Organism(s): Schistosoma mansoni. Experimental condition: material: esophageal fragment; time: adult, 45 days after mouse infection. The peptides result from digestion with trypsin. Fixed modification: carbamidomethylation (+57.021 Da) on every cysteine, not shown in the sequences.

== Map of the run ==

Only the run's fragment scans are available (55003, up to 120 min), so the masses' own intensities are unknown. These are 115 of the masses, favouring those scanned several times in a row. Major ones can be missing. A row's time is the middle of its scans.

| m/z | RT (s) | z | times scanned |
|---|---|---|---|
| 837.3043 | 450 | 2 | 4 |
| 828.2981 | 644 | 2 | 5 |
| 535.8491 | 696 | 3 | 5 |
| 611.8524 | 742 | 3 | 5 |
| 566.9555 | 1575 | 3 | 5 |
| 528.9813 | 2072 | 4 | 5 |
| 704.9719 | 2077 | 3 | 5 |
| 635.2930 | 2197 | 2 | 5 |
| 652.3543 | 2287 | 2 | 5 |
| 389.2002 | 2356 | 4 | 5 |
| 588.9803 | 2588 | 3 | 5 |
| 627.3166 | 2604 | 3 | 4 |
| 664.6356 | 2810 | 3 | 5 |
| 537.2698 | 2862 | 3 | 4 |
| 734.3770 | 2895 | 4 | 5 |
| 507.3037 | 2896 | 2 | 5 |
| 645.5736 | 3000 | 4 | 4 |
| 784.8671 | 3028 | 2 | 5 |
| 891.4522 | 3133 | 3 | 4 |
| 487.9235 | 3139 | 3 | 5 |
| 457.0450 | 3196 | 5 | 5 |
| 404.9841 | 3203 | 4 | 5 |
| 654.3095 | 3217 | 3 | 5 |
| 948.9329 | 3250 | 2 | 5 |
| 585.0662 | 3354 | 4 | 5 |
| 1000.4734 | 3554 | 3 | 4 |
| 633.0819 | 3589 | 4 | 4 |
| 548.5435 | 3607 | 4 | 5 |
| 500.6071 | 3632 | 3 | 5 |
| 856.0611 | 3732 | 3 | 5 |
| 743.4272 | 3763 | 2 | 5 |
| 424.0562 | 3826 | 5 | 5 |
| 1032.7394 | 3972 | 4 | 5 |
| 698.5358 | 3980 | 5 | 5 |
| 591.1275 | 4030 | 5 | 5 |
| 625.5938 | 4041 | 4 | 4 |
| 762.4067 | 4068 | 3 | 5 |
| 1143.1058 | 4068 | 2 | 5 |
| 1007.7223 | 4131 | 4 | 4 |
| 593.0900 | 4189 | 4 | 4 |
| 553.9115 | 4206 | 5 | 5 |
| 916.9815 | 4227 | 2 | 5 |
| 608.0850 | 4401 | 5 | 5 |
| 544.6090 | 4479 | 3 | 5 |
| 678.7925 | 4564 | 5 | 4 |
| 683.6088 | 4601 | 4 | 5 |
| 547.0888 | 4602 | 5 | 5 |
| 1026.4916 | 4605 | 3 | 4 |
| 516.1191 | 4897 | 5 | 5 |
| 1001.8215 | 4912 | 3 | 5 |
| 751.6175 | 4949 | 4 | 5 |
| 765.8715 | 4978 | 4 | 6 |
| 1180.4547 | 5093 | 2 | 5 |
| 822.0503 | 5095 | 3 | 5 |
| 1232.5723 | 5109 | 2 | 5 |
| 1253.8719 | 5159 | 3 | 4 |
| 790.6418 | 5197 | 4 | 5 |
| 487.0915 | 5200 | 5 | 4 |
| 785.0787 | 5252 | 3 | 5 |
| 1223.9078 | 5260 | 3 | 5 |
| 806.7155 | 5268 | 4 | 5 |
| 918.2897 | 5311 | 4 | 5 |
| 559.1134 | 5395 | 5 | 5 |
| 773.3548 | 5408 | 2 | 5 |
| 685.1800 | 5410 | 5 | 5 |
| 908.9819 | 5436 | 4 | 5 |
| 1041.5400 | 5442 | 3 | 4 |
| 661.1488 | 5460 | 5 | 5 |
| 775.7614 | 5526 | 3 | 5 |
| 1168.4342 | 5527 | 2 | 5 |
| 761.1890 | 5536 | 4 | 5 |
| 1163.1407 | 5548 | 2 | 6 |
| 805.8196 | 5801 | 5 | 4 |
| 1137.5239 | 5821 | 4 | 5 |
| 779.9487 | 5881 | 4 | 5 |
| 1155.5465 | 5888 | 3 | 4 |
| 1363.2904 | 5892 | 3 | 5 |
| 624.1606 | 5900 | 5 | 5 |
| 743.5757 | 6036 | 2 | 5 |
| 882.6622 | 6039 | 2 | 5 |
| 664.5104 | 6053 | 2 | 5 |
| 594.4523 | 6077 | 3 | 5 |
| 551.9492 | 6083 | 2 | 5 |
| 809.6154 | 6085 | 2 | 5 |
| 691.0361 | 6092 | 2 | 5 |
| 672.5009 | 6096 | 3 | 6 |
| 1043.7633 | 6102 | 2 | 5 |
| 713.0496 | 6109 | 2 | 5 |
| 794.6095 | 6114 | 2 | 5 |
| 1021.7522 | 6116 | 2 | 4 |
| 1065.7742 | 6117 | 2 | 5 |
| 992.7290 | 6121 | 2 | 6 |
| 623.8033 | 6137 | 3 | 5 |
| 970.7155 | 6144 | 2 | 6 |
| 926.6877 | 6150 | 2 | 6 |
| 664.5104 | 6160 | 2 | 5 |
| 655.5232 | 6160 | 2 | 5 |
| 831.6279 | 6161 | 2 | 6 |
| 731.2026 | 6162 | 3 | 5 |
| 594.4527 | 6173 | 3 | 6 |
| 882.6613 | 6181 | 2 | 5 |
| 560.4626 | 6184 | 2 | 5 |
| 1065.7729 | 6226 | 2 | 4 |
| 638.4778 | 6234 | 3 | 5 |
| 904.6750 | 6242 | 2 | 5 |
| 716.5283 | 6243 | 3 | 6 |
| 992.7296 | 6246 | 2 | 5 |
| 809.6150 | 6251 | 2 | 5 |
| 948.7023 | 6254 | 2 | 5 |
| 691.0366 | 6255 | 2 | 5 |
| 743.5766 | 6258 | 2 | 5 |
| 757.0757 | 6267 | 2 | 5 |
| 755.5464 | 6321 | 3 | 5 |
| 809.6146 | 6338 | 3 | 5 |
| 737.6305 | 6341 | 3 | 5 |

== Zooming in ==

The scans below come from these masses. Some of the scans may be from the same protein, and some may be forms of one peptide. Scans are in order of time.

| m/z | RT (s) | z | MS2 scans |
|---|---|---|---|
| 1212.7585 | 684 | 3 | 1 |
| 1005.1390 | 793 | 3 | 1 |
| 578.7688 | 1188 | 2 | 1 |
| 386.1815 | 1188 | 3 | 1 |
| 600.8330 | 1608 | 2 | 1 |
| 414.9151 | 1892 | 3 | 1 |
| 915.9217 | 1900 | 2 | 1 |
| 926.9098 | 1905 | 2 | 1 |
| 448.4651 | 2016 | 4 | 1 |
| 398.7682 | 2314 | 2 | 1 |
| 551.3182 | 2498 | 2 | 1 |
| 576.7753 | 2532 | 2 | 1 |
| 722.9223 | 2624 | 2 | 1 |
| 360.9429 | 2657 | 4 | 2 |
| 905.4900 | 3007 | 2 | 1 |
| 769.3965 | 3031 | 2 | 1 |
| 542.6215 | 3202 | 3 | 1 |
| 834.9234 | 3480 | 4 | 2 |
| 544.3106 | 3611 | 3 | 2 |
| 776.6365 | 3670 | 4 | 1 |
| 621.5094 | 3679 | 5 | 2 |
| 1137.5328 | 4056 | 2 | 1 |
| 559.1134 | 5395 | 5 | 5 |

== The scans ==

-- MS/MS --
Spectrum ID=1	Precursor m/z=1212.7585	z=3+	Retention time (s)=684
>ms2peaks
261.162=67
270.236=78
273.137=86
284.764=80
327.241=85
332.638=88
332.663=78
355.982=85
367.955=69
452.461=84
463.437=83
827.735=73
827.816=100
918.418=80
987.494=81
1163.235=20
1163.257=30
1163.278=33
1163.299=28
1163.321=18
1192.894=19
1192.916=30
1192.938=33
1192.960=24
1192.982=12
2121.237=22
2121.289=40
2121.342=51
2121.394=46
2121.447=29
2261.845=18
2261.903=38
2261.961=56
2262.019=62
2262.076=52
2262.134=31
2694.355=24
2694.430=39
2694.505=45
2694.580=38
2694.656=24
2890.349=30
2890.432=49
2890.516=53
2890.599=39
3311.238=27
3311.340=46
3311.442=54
Interpreted peaks: no assignments
Putative IDs: unknown

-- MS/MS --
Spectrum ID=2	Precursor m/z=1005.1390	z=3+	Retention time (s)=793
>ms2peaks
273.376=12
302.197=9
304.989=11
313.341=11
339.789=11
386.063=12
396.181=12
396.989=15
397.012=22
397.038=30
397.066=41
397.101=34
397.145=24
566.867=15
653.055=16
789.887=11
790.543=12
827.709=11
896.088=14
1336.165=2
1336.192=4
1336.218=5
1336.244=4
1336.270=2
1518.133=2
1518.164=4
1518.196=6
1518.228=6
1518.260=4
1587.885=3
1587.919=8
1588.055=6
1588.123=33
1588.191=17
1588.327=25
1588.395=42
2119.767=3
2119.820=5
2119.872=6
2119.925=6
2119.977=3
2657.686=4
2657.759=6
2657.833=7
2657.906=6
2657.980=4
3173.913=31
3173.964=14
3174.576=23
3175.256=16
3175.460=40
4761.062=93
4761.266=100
Interpreted peaks: no assignments
Putative IDs: not identified

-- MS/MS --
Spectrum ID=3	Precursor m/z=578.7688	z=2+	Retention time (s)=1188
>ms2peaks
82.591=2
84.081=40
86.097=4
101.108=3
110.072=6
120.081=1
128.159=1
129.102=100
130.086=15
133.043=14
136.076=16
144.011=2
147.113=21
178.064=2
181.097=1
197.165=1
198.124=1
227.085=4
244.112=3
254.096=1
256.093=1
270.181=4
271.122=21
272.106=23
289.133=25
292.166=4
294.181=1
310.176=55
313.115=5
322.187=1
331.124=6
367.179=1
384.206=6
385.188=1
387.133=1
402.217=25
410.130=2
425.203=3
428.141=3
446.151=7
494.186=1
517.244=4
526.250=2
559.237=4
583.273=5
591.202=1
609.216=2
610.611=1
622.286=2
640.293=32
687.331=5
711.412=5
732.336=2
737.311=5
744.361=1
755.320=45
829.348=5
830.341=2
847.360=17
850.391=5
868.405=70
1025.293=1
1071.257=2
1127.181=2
Interpreted peaks:
147.113: y1
310.176: y2
425.203: y3
526.250: y4
583.273: y5
640.293: y6
755.320: y7
868.405: y8
289.133: b2
402.217: b3
517.244: b4
732.336: b7
847.360: b8
129.102: y1-H2O
130.086: y1-NH3
292.166: y2-H2O
622.286: y6-H2O
737.311: y7-H2O
850.391: y8-H2O
271.122: b2-H2O
272.106: b2-NH3
384.206: b3-H2O
385.188: b3-NH3
829.348: b8-H2O
830.341: b8-NH3
133.043: a1
331.124: int. DGGT
84.081: K-NH3 immonium
86.097: L/I immonium
101.108: K immonium
136.076: Y immonium
Putative IDs:
1) CKIDGGTDYK (secure)

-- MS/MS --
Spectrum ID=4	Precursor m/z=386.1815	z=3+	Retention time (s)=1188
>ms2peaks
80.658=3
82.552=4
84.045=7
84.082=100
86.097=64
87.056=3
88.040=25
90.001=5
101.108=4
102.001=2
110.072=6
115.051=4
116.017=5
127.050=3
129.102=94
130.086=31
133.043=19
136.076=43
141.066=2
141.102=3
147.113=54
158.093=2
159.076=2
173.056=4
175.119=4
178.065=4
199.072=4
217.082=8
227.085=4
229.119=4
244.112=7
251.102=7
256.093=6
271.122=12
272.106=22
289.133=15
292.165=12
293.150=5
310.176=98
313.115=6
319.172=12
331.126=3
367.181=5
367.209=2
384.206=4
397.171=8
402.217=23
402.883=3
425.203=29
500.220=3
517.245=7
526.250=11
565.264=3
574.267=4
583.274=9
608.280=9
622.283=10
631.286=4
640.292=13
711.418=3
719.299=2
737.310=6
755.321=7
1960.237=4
The same neutral mass as scan 3, in a different charge state and at about the same time. The peaks in common include that scan's b4, y1, y2, y3, y4, y5, y6 and y7.
Interpreted peaks:
147.113: y1
310.176: y2
425.203: y3
526.250: y4
583.274: y5
640.292: y6
755.321: y7
289.133: b2
402.217: b3
517.245: b4
574.267: b5
631.286: b6
129.102: y1-H2O
130.086: y1-NH3
292.165: y2-H2O
293.150: y2-NH3
565.264: y5-H2O
622.283: y6-H2O
737.310: y7-H2O
271.122: b2-H2O
272.106: b2-NH3
384.206: b3-H2O
500.220: b4-NH3
133.043: a1
87.056: int. GG-CO
115.051: int. GG
141.066: int. GT-H2O
159.076: int. GT
173.056: int. DG
199.072: int. TD-H2O
217.082: int. TD
229.119: int. ID
331.126: int. DGGT
84.082: K-NH3 immonium
86.097: L/I immonium
88.040: D immonium
101.108: K immonium
136.076: Y immonium
Putative IDs:
1) CKIDGGTDYK (secure)

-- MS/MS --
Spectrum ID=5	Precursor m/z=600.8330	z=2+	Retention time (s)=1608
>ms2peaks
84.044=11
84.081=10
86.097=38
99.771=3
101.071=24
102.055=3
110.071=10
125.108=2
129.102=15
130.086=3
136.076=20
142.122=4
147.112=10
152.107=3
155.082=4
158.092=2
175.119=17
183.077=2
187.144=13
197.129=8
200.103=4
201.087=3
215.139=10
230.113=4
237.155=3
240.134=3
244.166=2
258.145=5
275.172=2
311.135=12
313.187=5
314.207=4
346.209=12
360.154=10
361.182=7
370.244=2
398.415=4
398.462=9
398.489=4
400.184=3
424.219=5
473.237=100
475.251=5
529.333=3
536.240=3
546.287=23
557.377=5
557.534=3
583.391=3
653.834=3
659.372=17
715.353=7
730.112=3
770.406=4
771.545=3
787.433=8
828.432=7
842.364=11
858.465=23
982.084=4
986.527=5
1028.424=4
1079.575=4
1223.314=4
Interpreted peaks:
147.112: y1
275.172: y2
346.209: y3
475.251: y4
546.287: y5
659.372: y6
787.433: y7
858.465: y8
986.527: y9
215.139: b2
129.102: y1-H2O
130.086: y1-NH3
258.145: y2-NH3
770.406: y7-NH3
197.129: b2-H2O
187.144: a2
313.187: int. AQI
400.184: int. AEAQ
84.044: E-H2O immonium
84.081: K-NH3 immonium
86.097: L/I immonium
101.071: Q immonium
102.055: E immonium
Putative IDs:
1) LTQAQIAEAQK (secure)

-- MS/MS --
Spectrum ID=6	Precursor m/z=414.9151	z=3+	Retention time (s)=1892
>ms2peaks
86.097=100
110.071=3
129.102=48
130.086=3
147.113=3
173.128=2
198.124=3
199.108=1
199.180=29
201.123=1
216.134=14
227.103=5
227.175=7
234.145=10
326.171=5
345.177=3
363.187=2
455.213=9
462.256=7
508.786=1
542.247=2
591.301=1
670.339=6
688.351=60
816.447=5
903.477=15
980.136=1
Interpreted peaks:
147.113: y1
234.145: y2
363.187: y3
462.256: y4
591.301: y5
688.351: y6
816.447: y7
903.477: y8
508.786: y9++
227.175: b2
129.102: y1-H2O
130.086: y1-NH3
216.134: y2-H2O
345.177: y3-H2O
670.339: y6-H2O
199.180: a2
173.128: int. LS-CO
199.108: int. PE-CO
201.123: int. LS
227.103: int. PE
326.171: int. PEV
455.213: int. PEVE
542.247: int. PEVES
86.097: L/I immonium
Putative IDs:
1) ILLSKPEVESK (secure)

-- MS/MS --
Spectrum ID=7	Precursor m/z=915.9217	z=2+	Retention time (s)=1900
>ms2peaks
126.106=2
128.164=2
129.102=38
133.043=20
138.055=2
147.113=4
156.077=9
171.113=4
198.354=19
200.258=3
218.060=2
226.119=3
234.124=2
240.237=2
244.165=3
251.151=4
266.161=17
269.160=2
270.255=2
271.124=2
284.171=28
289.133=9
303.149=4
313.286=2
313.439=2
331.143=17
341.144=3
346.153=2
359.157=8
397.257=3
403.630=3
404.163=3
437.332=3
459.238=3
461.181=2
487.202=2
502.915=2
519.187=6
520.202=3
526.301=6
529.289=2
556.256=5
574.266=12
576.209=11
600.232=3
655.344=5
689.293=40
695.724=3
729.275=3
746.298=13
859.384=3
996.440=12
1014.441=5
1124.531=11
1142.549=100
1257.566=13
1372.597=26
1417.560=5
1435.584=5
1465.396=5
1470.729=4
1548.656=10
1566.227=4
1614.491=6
Interpreted peaks:
147.113: y1
284.171: y2
397.257: y3
526.301: y4
655.344: y5
1142.549: y9
1257.566: y10
1372.597: y11
859.384: y14++
171.113: b2
331.143: b3
459.238: b4
574.266: b5
689.293: b6
129.102: y1-H2O
266.161: y2-H2O
1124.531: y9-H2O
556.256: b5-H2O
1417.560: b12-NH3
303.149: a3
218.060: int. GC
251.151: int. IH
289.133: int. CK
341.144: int. PEN
346.153: int. GCK
359.157: int. KDD
404.163: int. CKD
461.181: int. GCKD
519.187: int. CKDD
520.202: int. ENFE
746.298: int. PENFEE
133.043: C(cam) immonium
Putative IDs:
1) IGCKDDPENFEEIHK (secure)

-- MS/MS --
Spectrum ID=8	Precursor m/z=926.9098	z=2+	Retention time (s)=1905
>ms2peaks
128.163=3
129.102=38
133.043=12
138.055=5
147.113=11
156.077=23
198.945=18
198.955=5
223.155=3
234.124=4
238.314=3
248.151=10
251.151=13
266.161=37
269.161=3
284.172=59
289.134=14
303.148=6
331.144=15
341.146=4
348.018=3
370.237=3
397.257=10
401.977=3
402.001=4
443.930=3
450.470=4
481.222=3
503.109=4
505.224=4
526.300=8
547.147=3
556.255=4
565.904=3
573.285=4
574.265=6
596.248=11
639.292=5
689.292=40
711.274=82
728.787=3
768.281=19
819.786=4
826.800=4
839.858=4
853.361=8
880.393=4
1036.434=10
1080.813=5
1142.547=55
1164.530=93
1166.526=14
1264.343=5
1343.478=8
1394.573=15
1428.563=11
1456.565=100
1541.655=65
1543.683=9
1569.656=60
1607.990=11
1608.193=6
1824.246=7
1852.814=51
Compared with scan 7, the neutral mass is about 21.98 Da heavier. Shared peaks include scan 7's b3, b5, b6, y1, y2, y3 and y4. Shifted by that mass: scan 7's y9 to 1164.530, y11 to 1394.573.
Interpreted peaks:
147.113: y1
284.172: y2
397.257: y3
526.300: y4
1164.530: y9
1394.573: y11
331.144: b3
574.265: b5
689.292: b6
1456.565: b12
728.787: b12++
1569.656: b13
129.102: y1-H2O
266.161: y2-H2O
556.255: b5-H2O
303.148: a3
1428.563: a12
1541.655: a13
1852.814: prec
223.155: int. IH-CO
251.151: int. IH
289.134: int. CK
768.281: int. PE[Cation:Na]NFEE
133.043: C(cam) immonium
Putative IDs:
1) IGCKDDPENFEEIHK + a sodium ion in place of a proton (+21.982 Da) (site open) (probable)

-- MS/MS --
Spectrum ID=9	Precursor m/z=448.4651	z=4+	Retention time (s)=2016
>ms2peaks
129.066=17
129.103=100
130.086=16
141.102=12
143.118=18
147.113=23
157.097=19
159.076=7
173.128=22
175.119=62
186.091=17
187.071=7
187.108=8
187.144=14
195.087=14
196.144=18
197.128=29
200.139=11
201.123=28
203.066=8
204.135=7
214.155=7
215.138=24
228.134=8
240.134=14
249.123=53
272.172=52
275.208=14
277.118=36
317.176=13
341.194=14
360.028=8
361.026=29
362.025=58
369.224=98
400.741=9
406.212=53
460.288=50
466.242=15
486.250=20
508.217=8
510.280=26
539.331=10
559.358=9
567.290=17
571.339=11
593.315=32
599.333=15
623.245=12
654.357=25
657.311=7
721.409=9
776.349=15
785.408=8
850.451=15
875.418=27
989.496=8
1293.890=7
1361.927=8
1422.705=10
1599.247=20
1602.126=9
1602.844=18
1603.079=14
Interpreted peaks:
175.119: y1
272.172: y2
510.280: y4
657.311: y5
785.408: y6
277.118: b2
593.315: y5-CH4SO
721.409: y6-CH4SO
850.451: y7-CH4SO
249.123: a2
Putative IDs:
1) FEISDVDAEKM[Oxidation]HTPR (probable)

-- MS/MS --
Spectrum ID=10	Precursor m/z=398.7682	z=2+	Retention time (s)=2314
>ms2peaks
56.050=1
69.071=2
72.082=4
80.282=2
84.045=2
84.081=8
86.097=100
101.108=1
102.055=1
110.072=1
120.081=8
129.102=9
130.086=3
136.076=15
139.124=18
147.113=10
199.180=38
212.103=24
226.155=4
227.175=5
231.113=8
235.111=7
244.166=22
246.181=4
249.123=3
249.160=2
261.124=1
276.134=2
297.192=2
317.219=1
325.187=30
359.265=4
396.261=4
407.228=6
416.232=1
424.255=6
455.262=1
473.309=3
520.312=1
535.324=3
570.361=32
Interpreted peaks:
147.113: y1
246.181: y2
359.265: y3
473.309: y4
570.361: y5
227.175: b2
129.102: y1-H2O
130.086: y1-NH3
199.180: a2
212.103: int. PN
325.187: int. IPN
424.255: int. PNIV
72.082: V immonium
84.081: K-NH3 immonium
86.097: L/I immonium
101.108: K immonium
Putative IDs:
1) IIPNIVK (secure)

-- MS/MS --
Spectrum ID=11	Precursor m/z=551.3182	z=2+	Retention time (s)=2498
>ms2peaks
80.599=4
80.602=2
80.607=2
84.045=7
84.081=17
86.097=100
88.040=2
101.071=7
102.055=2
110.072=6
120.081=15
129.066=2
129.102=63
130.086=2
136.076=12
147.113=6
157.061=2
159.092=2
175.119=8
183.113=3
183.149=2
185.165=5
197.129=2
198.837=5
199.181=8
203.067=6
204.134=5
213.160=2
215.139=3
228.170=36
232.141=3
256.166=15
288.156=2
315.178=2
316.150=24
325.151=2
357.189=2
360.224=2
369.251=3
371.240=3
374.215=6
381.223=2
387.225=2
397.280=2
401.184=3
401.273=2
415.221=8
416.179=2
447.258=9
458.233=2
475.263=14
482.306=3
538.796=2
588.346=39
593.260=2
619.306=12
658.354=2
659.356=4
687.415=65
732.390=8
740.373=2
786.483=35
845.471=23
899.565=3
Interpreted peaks:
175.119: y1
374.215: y4
475.263: y5
588.346: y6
687.415: y7
786.483: y8
899.565: y9
203.067: b2
316.150: b3
415.221: b4
357.189: y4-NH3
458.233: y5-NH3
288.156: a3
387.225: a4
101.071: int. AG-CO
129.066: int. AG
185.165: int. IV-CO
197.129: int. IT-H2O
213.160: int. IV
215.139: int. IT
86.097: L/I immonium
88.040: D immonium
Putative IDs:
1) SDIVVITAGAR (secure)

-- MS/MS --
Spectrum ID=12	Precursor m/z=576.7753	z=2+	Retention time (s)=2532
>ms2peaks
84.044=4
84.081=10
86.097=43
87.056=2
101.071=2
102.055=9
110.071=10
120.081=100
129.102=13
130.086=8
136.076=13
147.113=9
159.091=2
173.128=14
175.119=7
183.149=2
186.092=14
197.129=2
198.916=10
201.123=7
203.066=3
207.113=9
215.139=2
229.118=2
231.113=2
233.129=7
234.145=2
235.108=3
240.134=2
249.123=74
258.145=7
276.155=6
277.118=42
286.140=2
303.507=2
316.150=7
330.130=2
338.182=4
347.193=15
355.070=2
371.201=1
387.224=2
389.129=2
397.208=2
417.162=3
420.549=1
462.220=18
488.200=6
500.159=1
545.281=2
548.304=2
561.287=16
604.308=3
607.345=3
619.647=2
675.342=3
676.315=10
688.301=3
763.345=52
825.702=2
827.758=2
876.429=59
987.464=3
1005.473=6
Interpreted peaks:
147.113: y1
276.155: y2
347.193: y3
462.220: y4
561.287: y5
676.315: y6
763.345: y7
876.429: y8
1005.473: y9
277.118: b2
129.102: y1-H2O
130.086: y1-NH3
258.145: y2-H2O
987.464: y9-H2O
249.123: a2
173.128: int. IS-CO
201.123: int. IS
203.066: int. SD
286.140: int. VDA
316.150: int. ISD
330.130: int. DVD
417.162: int. SDVD
84.044: E-H2O immonium
84.081: K-NH3 immonium
86.097: L/I immonium
102.055: E immonium
120.081: F immonium
Putative IDs:
1) FEISDVDAEK (secure)

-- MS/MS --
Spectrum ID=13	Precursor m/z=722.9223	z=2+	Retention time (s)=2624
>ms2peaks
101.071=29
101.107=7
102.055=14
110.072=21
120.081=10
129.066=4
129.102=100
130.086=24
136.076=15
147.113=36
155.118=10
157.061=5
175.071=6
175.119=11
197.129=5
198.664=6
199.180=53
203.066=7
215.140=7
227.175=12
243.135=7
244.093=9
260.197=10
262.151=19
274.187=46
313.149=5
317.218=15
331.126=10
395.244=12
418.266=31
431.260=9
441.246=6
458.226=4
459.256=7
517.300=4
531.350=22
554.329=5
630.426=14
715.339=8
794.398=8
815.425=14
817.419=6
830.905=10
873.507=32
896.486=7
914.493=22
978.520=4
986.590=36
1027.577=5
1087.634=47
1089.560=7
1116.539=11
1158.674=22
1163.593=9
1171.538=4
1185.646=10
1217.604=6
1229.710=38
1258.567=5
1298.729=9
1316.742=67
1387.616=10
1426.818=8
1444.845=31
Interpreted peaks:
147.113: y1
260.197: y2
317.218: y3
418.266: y4
531.350: y5
873.507: y8
986.590: y9
1087.634: y10
1158.674: y11
1229.710: y12
1316.742: y13
459.256: b5
815.425: b8
914.493: b9
1027.577: b10
1185.646: b12
1298.729: b13
129.102: y1-H2O
130.086: y1-NH3
441.246: b5-H2O
554.329: b6-H2O
896.486: b9-H2O
101.107: a1
431.260: a5
1444.845: prec
197.129: int. TL-H2O
215.140: int. TL
244.093: int. NE
458.226: int. TLNE
102.055: E immonium
Putative IDs:
1) KSAATLNEVITGIK (secure)

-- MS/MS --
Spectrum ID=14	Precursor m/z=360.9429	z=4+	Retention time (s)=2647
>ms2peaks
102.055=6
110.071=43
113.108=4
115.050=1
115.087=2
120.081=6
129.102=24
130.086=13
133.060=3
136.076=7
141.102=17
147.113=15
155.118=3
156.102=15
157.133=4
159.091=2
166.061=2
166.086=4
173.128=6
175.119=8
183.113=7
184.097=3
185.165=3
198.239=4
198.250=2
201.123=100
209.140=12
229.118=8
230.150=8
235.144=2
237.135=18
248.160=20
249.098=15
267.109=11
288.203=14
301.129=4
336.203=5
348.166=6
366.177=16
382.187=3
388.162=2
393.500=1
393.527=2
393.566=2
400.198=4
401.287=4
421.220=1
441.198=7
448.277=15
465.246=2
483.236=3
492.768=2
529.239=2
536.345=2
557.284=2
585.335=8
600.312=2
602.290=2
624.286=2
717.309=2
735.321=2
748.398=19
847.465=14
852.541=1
Interpreted peaks:
147.113: y1
248.160: y2
448.277: y4
585.335: y5
748.398: y6
847.465: y7
492.768: y8++
557.284: y9++
229.118: b2
129.102: y1-H2O
130.086: y1-NH3
230.150: y2-H2O
201.123: a2
209.140: int. HV-CO
237.135: int. HV
249.098: int. EH-H2O
267.109: int. EH
301.129: int. YH
348.166: int. VEH-H2O
366.177: int. VEH
388.162: int. YHS
400.198: int. HVY
465.246: int. VEHV
529.239: int. EHVY
102.055: E immonium
110.071: H immonium
136.076: Y immonium
Putative IDs:
1) DIVEHVYHSITK (secure)

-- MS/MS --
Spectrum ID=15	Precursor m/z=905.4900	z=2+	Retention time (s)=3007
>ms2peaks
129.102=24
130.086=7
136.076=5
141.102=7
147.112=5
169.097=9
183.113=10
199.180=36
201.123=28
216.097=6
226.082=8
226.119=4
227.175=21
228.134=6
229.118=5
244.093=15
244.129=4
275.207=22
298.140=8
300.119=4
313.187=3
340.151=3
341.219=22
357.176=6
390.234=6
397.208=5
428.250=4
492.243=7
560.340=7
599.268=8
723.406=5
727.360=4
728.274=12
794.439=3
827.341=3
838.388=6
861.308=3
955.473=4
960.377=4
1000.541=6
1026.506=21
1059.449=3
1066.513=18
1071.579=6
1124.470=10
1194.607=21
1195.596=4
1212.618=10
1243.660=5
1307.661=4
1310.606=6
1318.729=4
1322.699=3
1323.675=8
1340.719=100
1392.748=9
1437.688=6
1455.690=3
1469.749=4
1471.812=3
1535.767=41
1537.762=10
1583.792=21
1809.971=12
Interpreted peaks: no assignments
Putative IDs: no reliable match

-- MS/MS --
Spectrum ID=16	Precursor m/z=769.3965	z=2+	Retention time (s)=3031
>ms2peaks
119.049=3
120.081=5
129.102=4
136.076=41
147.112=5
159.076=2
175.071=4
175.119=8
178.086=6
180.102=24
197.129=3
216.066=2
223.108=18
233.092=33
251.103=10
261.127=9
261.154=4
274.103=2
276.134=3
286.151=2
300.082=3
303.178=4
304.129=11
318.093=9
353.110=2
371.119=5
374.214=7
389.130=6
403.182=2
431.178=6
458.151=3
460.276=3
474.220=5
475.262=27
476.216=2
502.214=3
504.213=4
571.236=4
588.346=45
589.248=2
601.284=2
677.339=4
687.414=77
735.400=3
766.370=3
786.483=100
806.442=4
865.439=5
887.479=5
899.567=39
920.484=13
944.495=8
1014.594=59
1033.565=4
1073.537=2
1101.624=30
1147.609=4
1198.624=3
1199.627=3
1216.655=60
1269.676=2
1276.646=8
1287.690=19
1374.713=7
Against scan 11, the neutral mass is about 436.16 Da heavier. Recurring here: scan 11's y1, y4, y5, y6, y7, y8 and y9.
Interpreted peaks:
175.119: y1
303.178: y3
374.214: y4
475.262: y5
588.346: y6
687.414: y7
786.483: y8
899.567: y9
1014.594: y10
1101.624: y11
1216.655: y12
1287.690: y13
1374.713: y14
251.103: b2
286.151: y3-NH3
1199.627: y12-NH3
1269.676: y13-H2O
233.092: b2-H2O
304.129: b3-H2O
223.108: a2
159.076: int. SA
274.103: int. SAN[Deamidated]
300.082: int. N[Deamidated]SD-H2O
318.093: int. N[Deamidated]SD
389.130: int. AN[Deamidated]SD
431.178: int. N[Deamidated]SDI
136.076: Y immonium
Putative IDs:
1) YSAN[Deamidated]SDIVVITAGAR (secure)

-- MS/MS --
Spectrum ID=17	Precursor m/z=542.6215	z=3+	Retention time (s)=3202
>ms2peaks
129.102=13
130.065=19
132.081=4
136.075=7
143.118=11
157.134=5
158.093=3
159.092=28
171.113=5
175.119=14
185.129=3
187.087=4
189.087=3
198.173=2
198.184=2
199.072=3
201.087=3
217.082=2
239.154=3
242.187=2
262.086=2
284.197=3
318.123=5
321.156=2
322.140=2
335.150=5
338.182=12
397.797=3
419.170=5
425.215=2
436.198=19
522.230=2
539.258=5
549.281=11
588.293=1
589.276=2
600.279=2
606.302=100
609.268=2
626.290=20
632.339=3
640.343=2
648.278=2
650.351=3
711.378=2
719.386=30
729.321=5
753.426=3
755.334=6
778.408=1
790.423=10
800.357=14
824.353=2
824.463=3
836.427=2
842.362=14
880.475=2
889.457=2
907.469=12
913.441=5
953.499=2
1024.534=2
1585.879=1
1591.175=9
Interpreted peaks:
175.119: y1
335.150: y2
436.198: y3
549.281: y4
606.302: y5
719.386: y6
790.423: y7
242.187: b2
650.351: b6
836.427: b7
907.469: b8
158.093: y1-NH3
318.123: y2-NH3
419.170: y3-NH3
588.293: y5-H2O
589.276: y5-NH3
632.339: b6-H2O
889.457: b8-H2O
143.118: int. IG-CO
157.134: int. AI-CO
171.113: int. IG
185.129: int. AI
189.087: int. TS
262.086: int. TC
284.197: int. IGL
322.140: int. GYT
136.075: Y immonium
159.092: W immonium
Putative IDs:
1) LKGYTSWAIGLTCR (secure)
Probably mixed in: RKEPELWAEALSESNSYR/4 at m/z 542.02, with y2 338.182, y3 425.215, y4 539.258, y5 626.290, b5 640.343, b6 753.426, y6 755.334, y7 842.362

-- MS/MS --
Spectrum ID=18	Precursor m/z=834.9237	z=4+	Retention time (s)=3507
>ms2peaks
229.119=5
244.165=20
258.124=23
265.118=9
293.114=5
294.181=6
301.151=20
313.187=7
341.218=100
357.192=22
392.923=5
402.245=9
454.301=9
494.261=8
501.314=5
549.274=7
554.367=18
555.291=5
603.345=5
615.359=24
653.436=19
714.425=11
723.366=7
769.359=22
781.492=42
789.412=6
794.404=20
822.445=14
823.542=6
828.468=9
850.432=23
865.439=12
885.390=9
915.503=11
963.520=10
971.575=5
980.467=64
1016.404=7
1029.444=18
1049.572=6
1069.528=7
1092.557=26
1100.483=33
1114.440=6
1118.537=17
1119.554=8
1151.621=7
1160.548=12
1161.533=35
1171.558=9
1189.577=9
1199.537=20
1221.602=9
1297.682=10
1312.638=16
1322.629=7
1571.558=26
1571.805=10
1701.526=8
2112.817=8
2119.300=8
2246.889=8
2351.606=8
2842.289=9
Interpreted peaks:
402.245: y4
501.314: y5
615.359: y6
714.425: y7
828.468: y8
915.503: y9
865.439: b9
1297.682: b13
1118.537: b23++
850.432: y17-NH3++
Putative IDs:
1) LGVSANSVHGYVIGEHGDSSVAVWSNVNVAGVR (probable)
Probably mixed in: YEMGKEDYISVANNTADDIISR/3 at m/z 835.39, with b2 293.114, y5 603.345, y7 789.412, b8 1016.404, y11 1189.577

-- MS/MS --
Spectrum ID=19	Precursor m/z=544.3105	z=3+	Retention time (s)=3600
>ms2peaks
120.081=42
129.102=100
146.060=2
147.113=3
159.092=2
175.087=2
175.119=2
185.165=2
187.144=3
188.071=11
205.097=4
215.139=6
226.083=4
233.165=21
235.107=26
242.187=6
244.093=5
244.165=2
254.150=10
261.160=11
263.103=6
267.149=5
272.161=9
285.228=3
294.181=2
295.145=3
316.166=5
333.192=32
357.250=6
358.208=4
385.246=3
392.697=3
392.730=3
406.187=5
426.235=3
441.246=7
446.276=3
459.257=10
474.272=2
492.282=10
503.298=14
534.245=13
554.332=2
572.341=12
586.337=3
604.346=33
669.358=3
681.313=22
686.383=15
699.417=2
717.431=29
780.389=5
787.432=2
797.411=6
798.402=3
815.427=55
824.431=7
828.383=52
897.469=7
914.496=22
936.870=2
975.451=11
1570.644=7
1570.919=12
Compared with scan 13, this peptide measures about 186.08 Da heavier. The peaks in common include that scan's b5, b8 and b9. Shifted by that mass: that scan's y1 to 333.192 (y2 here), y2 to 446.276 (y3 here), y3 to 503.298 (y4 here), y4 to 604.346 (y5 here), y5 to 717.431 (y6 here).
Interpreted peaks:
205.097: y1
333.192: y2
446.276: y3
503.298: y4
604.346: y5
717.431: y6
358.208: b4
459.257: b5
572.341: b6
686.383: b7
815.427: b8
914.496: b9
316.166: y2-NH3
586.337: y5-H2O
699.417: y6-H2O
441.246: b5-H2O
554.332: b6-H2O
669.358: b7-NH3
797.411: b8-H2O
798.402: b8-NH3
897.469: b9-NH3
787.432: a8
254.150: int. ITG-H2O
272.161: int. ITG
385.246: int. ITGI
159.092: W immonium
Putative IDs:
1) KSAATLNEVITGIKW (secure)

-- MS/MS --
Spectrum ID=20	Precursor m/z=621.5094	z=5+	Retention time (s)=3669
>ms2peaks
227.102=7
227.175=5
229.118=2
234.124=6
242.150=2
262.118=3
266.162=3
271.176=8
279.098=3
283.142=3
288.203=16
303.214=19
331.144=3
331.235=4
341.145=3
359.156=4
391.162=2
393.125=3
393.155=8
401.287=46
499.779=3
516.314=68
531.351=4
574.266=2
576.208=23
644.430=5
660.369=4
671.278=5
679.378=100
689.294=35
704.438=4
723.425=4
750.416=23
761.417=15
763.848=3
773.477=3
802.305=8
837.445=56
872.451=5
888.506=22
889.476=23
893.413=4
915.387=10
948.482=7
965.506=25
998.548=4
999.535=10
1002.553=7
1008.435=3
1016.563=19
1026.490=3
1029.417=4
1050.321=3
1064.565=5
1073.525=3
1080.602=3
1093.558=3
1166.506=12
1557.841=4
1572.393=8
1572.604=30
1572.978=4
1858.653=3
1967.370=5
Compared with scan 7, the neutral mass is about 1272.68 Da heavier. Shared peaks include that scan's b3, b5 and b6.
Interpreted peaks:
288.203: y2
401.287: y3
516.314: y4
679.378: y5
750.416: y6
837.445: y7
965.506: y8
1064.565: y9
331.144: b3
574.266: b5
689.294: b6
915.387: b8
271.176: y2-NH3
948.482: y8-NH3
671.278: b6-H2O
227.102: int. PE
227.175: int. II
229.118: int. DI
234.124: int. NF-CO
262.118: int. NF
266.162: int. HK
279.098: int. YD
341.145: int. PEN
359.156: int. KDD
391.162: int. ENF
Putative IDs:
1) IGCKDDPENFEEIHKQVVQSAYDIIR (secure)
Probably mixed in: GFSADGVEGHNVAELLQTELDKR/4 at m/z 622.06, with y2 303.214, y5 660.369, y6 761.417, y7 889.476, y8 1002.553

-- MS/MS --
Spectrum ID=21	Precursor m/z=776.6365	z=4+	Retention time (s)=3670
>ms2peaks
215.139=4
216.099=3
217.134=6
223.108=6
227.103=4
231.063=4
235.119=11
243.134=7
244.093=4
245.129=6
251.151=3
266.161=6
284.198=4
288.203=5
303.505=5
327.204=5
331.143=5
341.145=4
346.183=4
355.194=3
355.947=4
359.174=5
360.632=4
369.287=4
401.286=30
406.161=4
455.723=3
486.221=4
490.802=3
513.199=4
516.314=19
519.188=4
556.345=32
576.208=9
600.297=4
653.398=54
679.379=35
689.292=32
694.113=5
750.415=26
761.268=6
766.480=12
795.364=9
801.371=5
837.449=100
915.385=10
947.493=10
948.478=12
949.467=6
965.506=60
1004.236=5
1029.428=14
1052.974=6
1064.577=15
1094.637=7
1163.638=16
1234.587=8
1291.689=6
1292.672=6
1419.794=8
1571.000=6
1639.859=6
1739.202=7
The same neutral mass as scan 20, in a different charge state and at about the same time. Recurring here: that scan's y2, y3, y4, y5, y6, y7, y8 and y9.
Interpreted peaks:
288.203: y2
401.286: y3
516.314: y4
679.379: y5
750.415: y6
837.449: y7
965.506: y8
1064.577: y9
1163.638: y10
1291.689: y11
1419.794: y12
331.143: b3
689.292: b6
915.385: b8
1029.428: b9
947.493: y8-H2O
948.478: y8-NH3
215.139: int. EI-CO
216.099: int. QS
227.103: int. PE
231.063: int. DD
243.134: int. EI
244.093: int. EN
251.151: int. IH
266.161: int. HK
327.204: int. QVV
341.145: int. PEN
406.161: int. FEE
519.188: int. CKDD
Putative IDs:
1) IGCKDDPENFEEIHKQVVQSAYDIIR (secure)

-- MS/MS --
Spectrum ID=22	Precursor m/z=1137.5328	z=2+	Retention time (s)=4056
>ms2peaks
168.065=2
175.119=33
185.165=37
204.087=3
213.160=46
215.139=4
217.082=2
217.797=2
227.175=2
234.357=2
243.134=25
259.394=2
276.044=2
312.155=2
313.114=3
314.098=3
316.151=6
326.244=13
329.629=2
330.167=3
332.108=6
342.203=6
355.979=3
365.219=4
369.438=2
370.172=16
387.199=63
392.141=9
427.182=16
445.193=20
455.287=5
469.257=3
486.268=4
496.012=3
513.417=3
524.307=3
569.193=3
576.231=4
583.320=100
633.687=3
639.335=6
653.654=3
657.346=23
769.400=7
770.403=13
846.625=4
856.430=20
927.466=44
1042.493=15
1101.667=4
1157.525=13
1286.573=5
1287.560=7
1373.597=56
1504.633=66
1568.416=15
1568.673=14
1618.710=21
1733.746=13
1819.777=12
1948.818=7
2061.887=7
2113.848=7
Interpreted peaks:
175.119: y1
387.199: y3
486.268: y4
583.320: y5
769.400: y6
856.430: y7
927.466: y8
1042.493: y9
1157.525: y10
1286.573: y11
1373.597: y12
1504.633: y13
1819.777: y16
1948.818: y17
2061.887: y18
213.160: b2
326.244: b3
455.287: b4
657.346: b6
370.172: y3-NH3
524.307: b5-H2O
639.335: b6-H2O
185.165: a2
215.139: int. LE-CO
217.082: int. ES
243.134: int. LE
312.155: int. VPD
314.098: int. ESD-H2O
316.151: int. SDI
330.167: int. LES
332.108: int. ESD
342.203: int. VLE
445.193: int. LESD
Putative IDs:
1) IVLESDIMSEDDASWPVPDR (secure)

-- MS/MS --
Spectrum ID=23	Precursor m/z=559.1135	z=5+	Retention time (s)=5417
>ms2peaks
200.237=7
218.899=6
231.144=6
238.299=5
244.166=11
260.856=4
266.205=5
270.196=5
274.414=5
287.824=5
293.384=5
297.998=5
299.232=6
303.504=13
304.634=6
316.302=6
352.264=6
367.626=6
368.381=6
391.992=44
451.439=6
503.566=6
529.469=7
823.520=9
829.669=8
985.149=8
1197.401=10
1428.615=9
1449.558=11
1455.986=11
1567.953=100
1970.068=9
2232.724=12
Interpreted peaks: no assignments
Putative IDs: unknown

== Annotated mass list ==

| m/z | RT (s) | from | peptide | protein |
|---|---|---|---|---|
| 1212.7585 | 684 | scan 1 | no label | - |
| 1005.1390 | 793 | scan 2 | no label | - |
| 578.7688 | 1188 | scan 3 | CKIDGGTDYK | L-lactate dehydrogenase (G4VQZ5) |
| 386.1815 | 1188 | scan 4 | CKIDGGTDYK | L-lactate dehydrogenase (G4VQZ5) |
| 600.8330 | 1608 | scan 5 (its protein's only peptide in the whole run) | LTQAQIAEAQK | Coiled-coil domain-containing protein 124 (G4LXI6) (rests on one peptide) |
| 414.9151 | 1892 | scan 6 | ILLSKPEVESK | Acyl carrier protein (G4VSN6) |
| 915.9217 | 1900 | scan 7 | IGCKDDPENFEEIHK | L-lactate dehydrogenase (G4VQZ5) |
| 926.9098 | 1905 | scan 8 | IGCKDDPENFEEIHK plus a sodium ion in place of a proton (+21.982 Da), site not determined | L-lactate dehydrogenase (G4VQZ5) |
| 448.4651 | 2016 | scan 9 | FEISDVDAEKM[Oxidation]HTPR | Acyl carrier protein (G4VSN6) |
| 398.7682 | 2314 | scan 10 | IIPNIVK | L-lactate dehydrogenase (G4VQZ5) |
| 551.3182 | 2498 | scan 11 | SDIVVITAGAR | L-lactate dehydrogenase (G4VQZ5) |
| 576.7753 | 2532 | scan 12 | FEISDVDAEK | Acyl carrier protein (G4VSN6) |
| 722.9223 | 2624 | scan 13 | KSAATLNEVITGIK | L-lactate dehydrogenase (G4VQZ5) |
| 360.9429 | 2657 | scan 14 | DIVEHVYHSITK | Acyl carrier protein (G4VSN6) |
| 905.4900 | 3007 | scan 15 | no label | - |
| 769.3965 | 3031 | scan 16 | YSAN[Deamidated]SDIVVITAGAR | L-lactate dehydrogenase (G4VQZ5) |
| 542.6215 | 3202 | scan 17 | LKGYTSWAIGLTCR | L-lactate dehydrogenase (G4VQZ5) |
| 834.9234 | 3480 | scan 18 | LGVSANSVHGYVIGEHGDSSVAVWSNVNVAGVR | L-lactate dehydrogenase (G4VQZ5) |
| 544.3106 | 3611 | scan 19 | KSAATLNEVITGIKW | L-lactate dehydrogenase (G4VQZ5) |
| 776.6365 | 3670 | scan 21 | IGCKDDPENFEEIHKQVVQSAYDIIR | L-lactate dehydrogenase (G4VQZ5) |
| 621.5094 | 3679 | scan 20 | IGCKDDPENFEEIHKQVVQSAYDIIR | L-lactate dehydrogenase (G4VQZ5) |
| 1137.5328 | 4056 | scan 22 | IVLESDIMSEDDASWPVPDR | Mago nashi protein homolog (C4QPK6) |
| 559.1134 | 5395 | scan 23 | no label | - |

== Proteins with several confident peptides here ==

- Scans 3, 4, 7, 8, 10, 11, 13, 16, 17, 18, 19, 20 and 21: 10 peptides of L-lactate dehydrogenase (G4VQZ5). These scans cover residues 75-99, 120-126, 178-210, 218-257 and 318-332 of its 332 residues.
- Scans 6, 9, 12 and 14: 4 peptides of Acyl carrier protein (G4VSN6). These scans cover residues 53-63 and 109-135 of its 140 residues.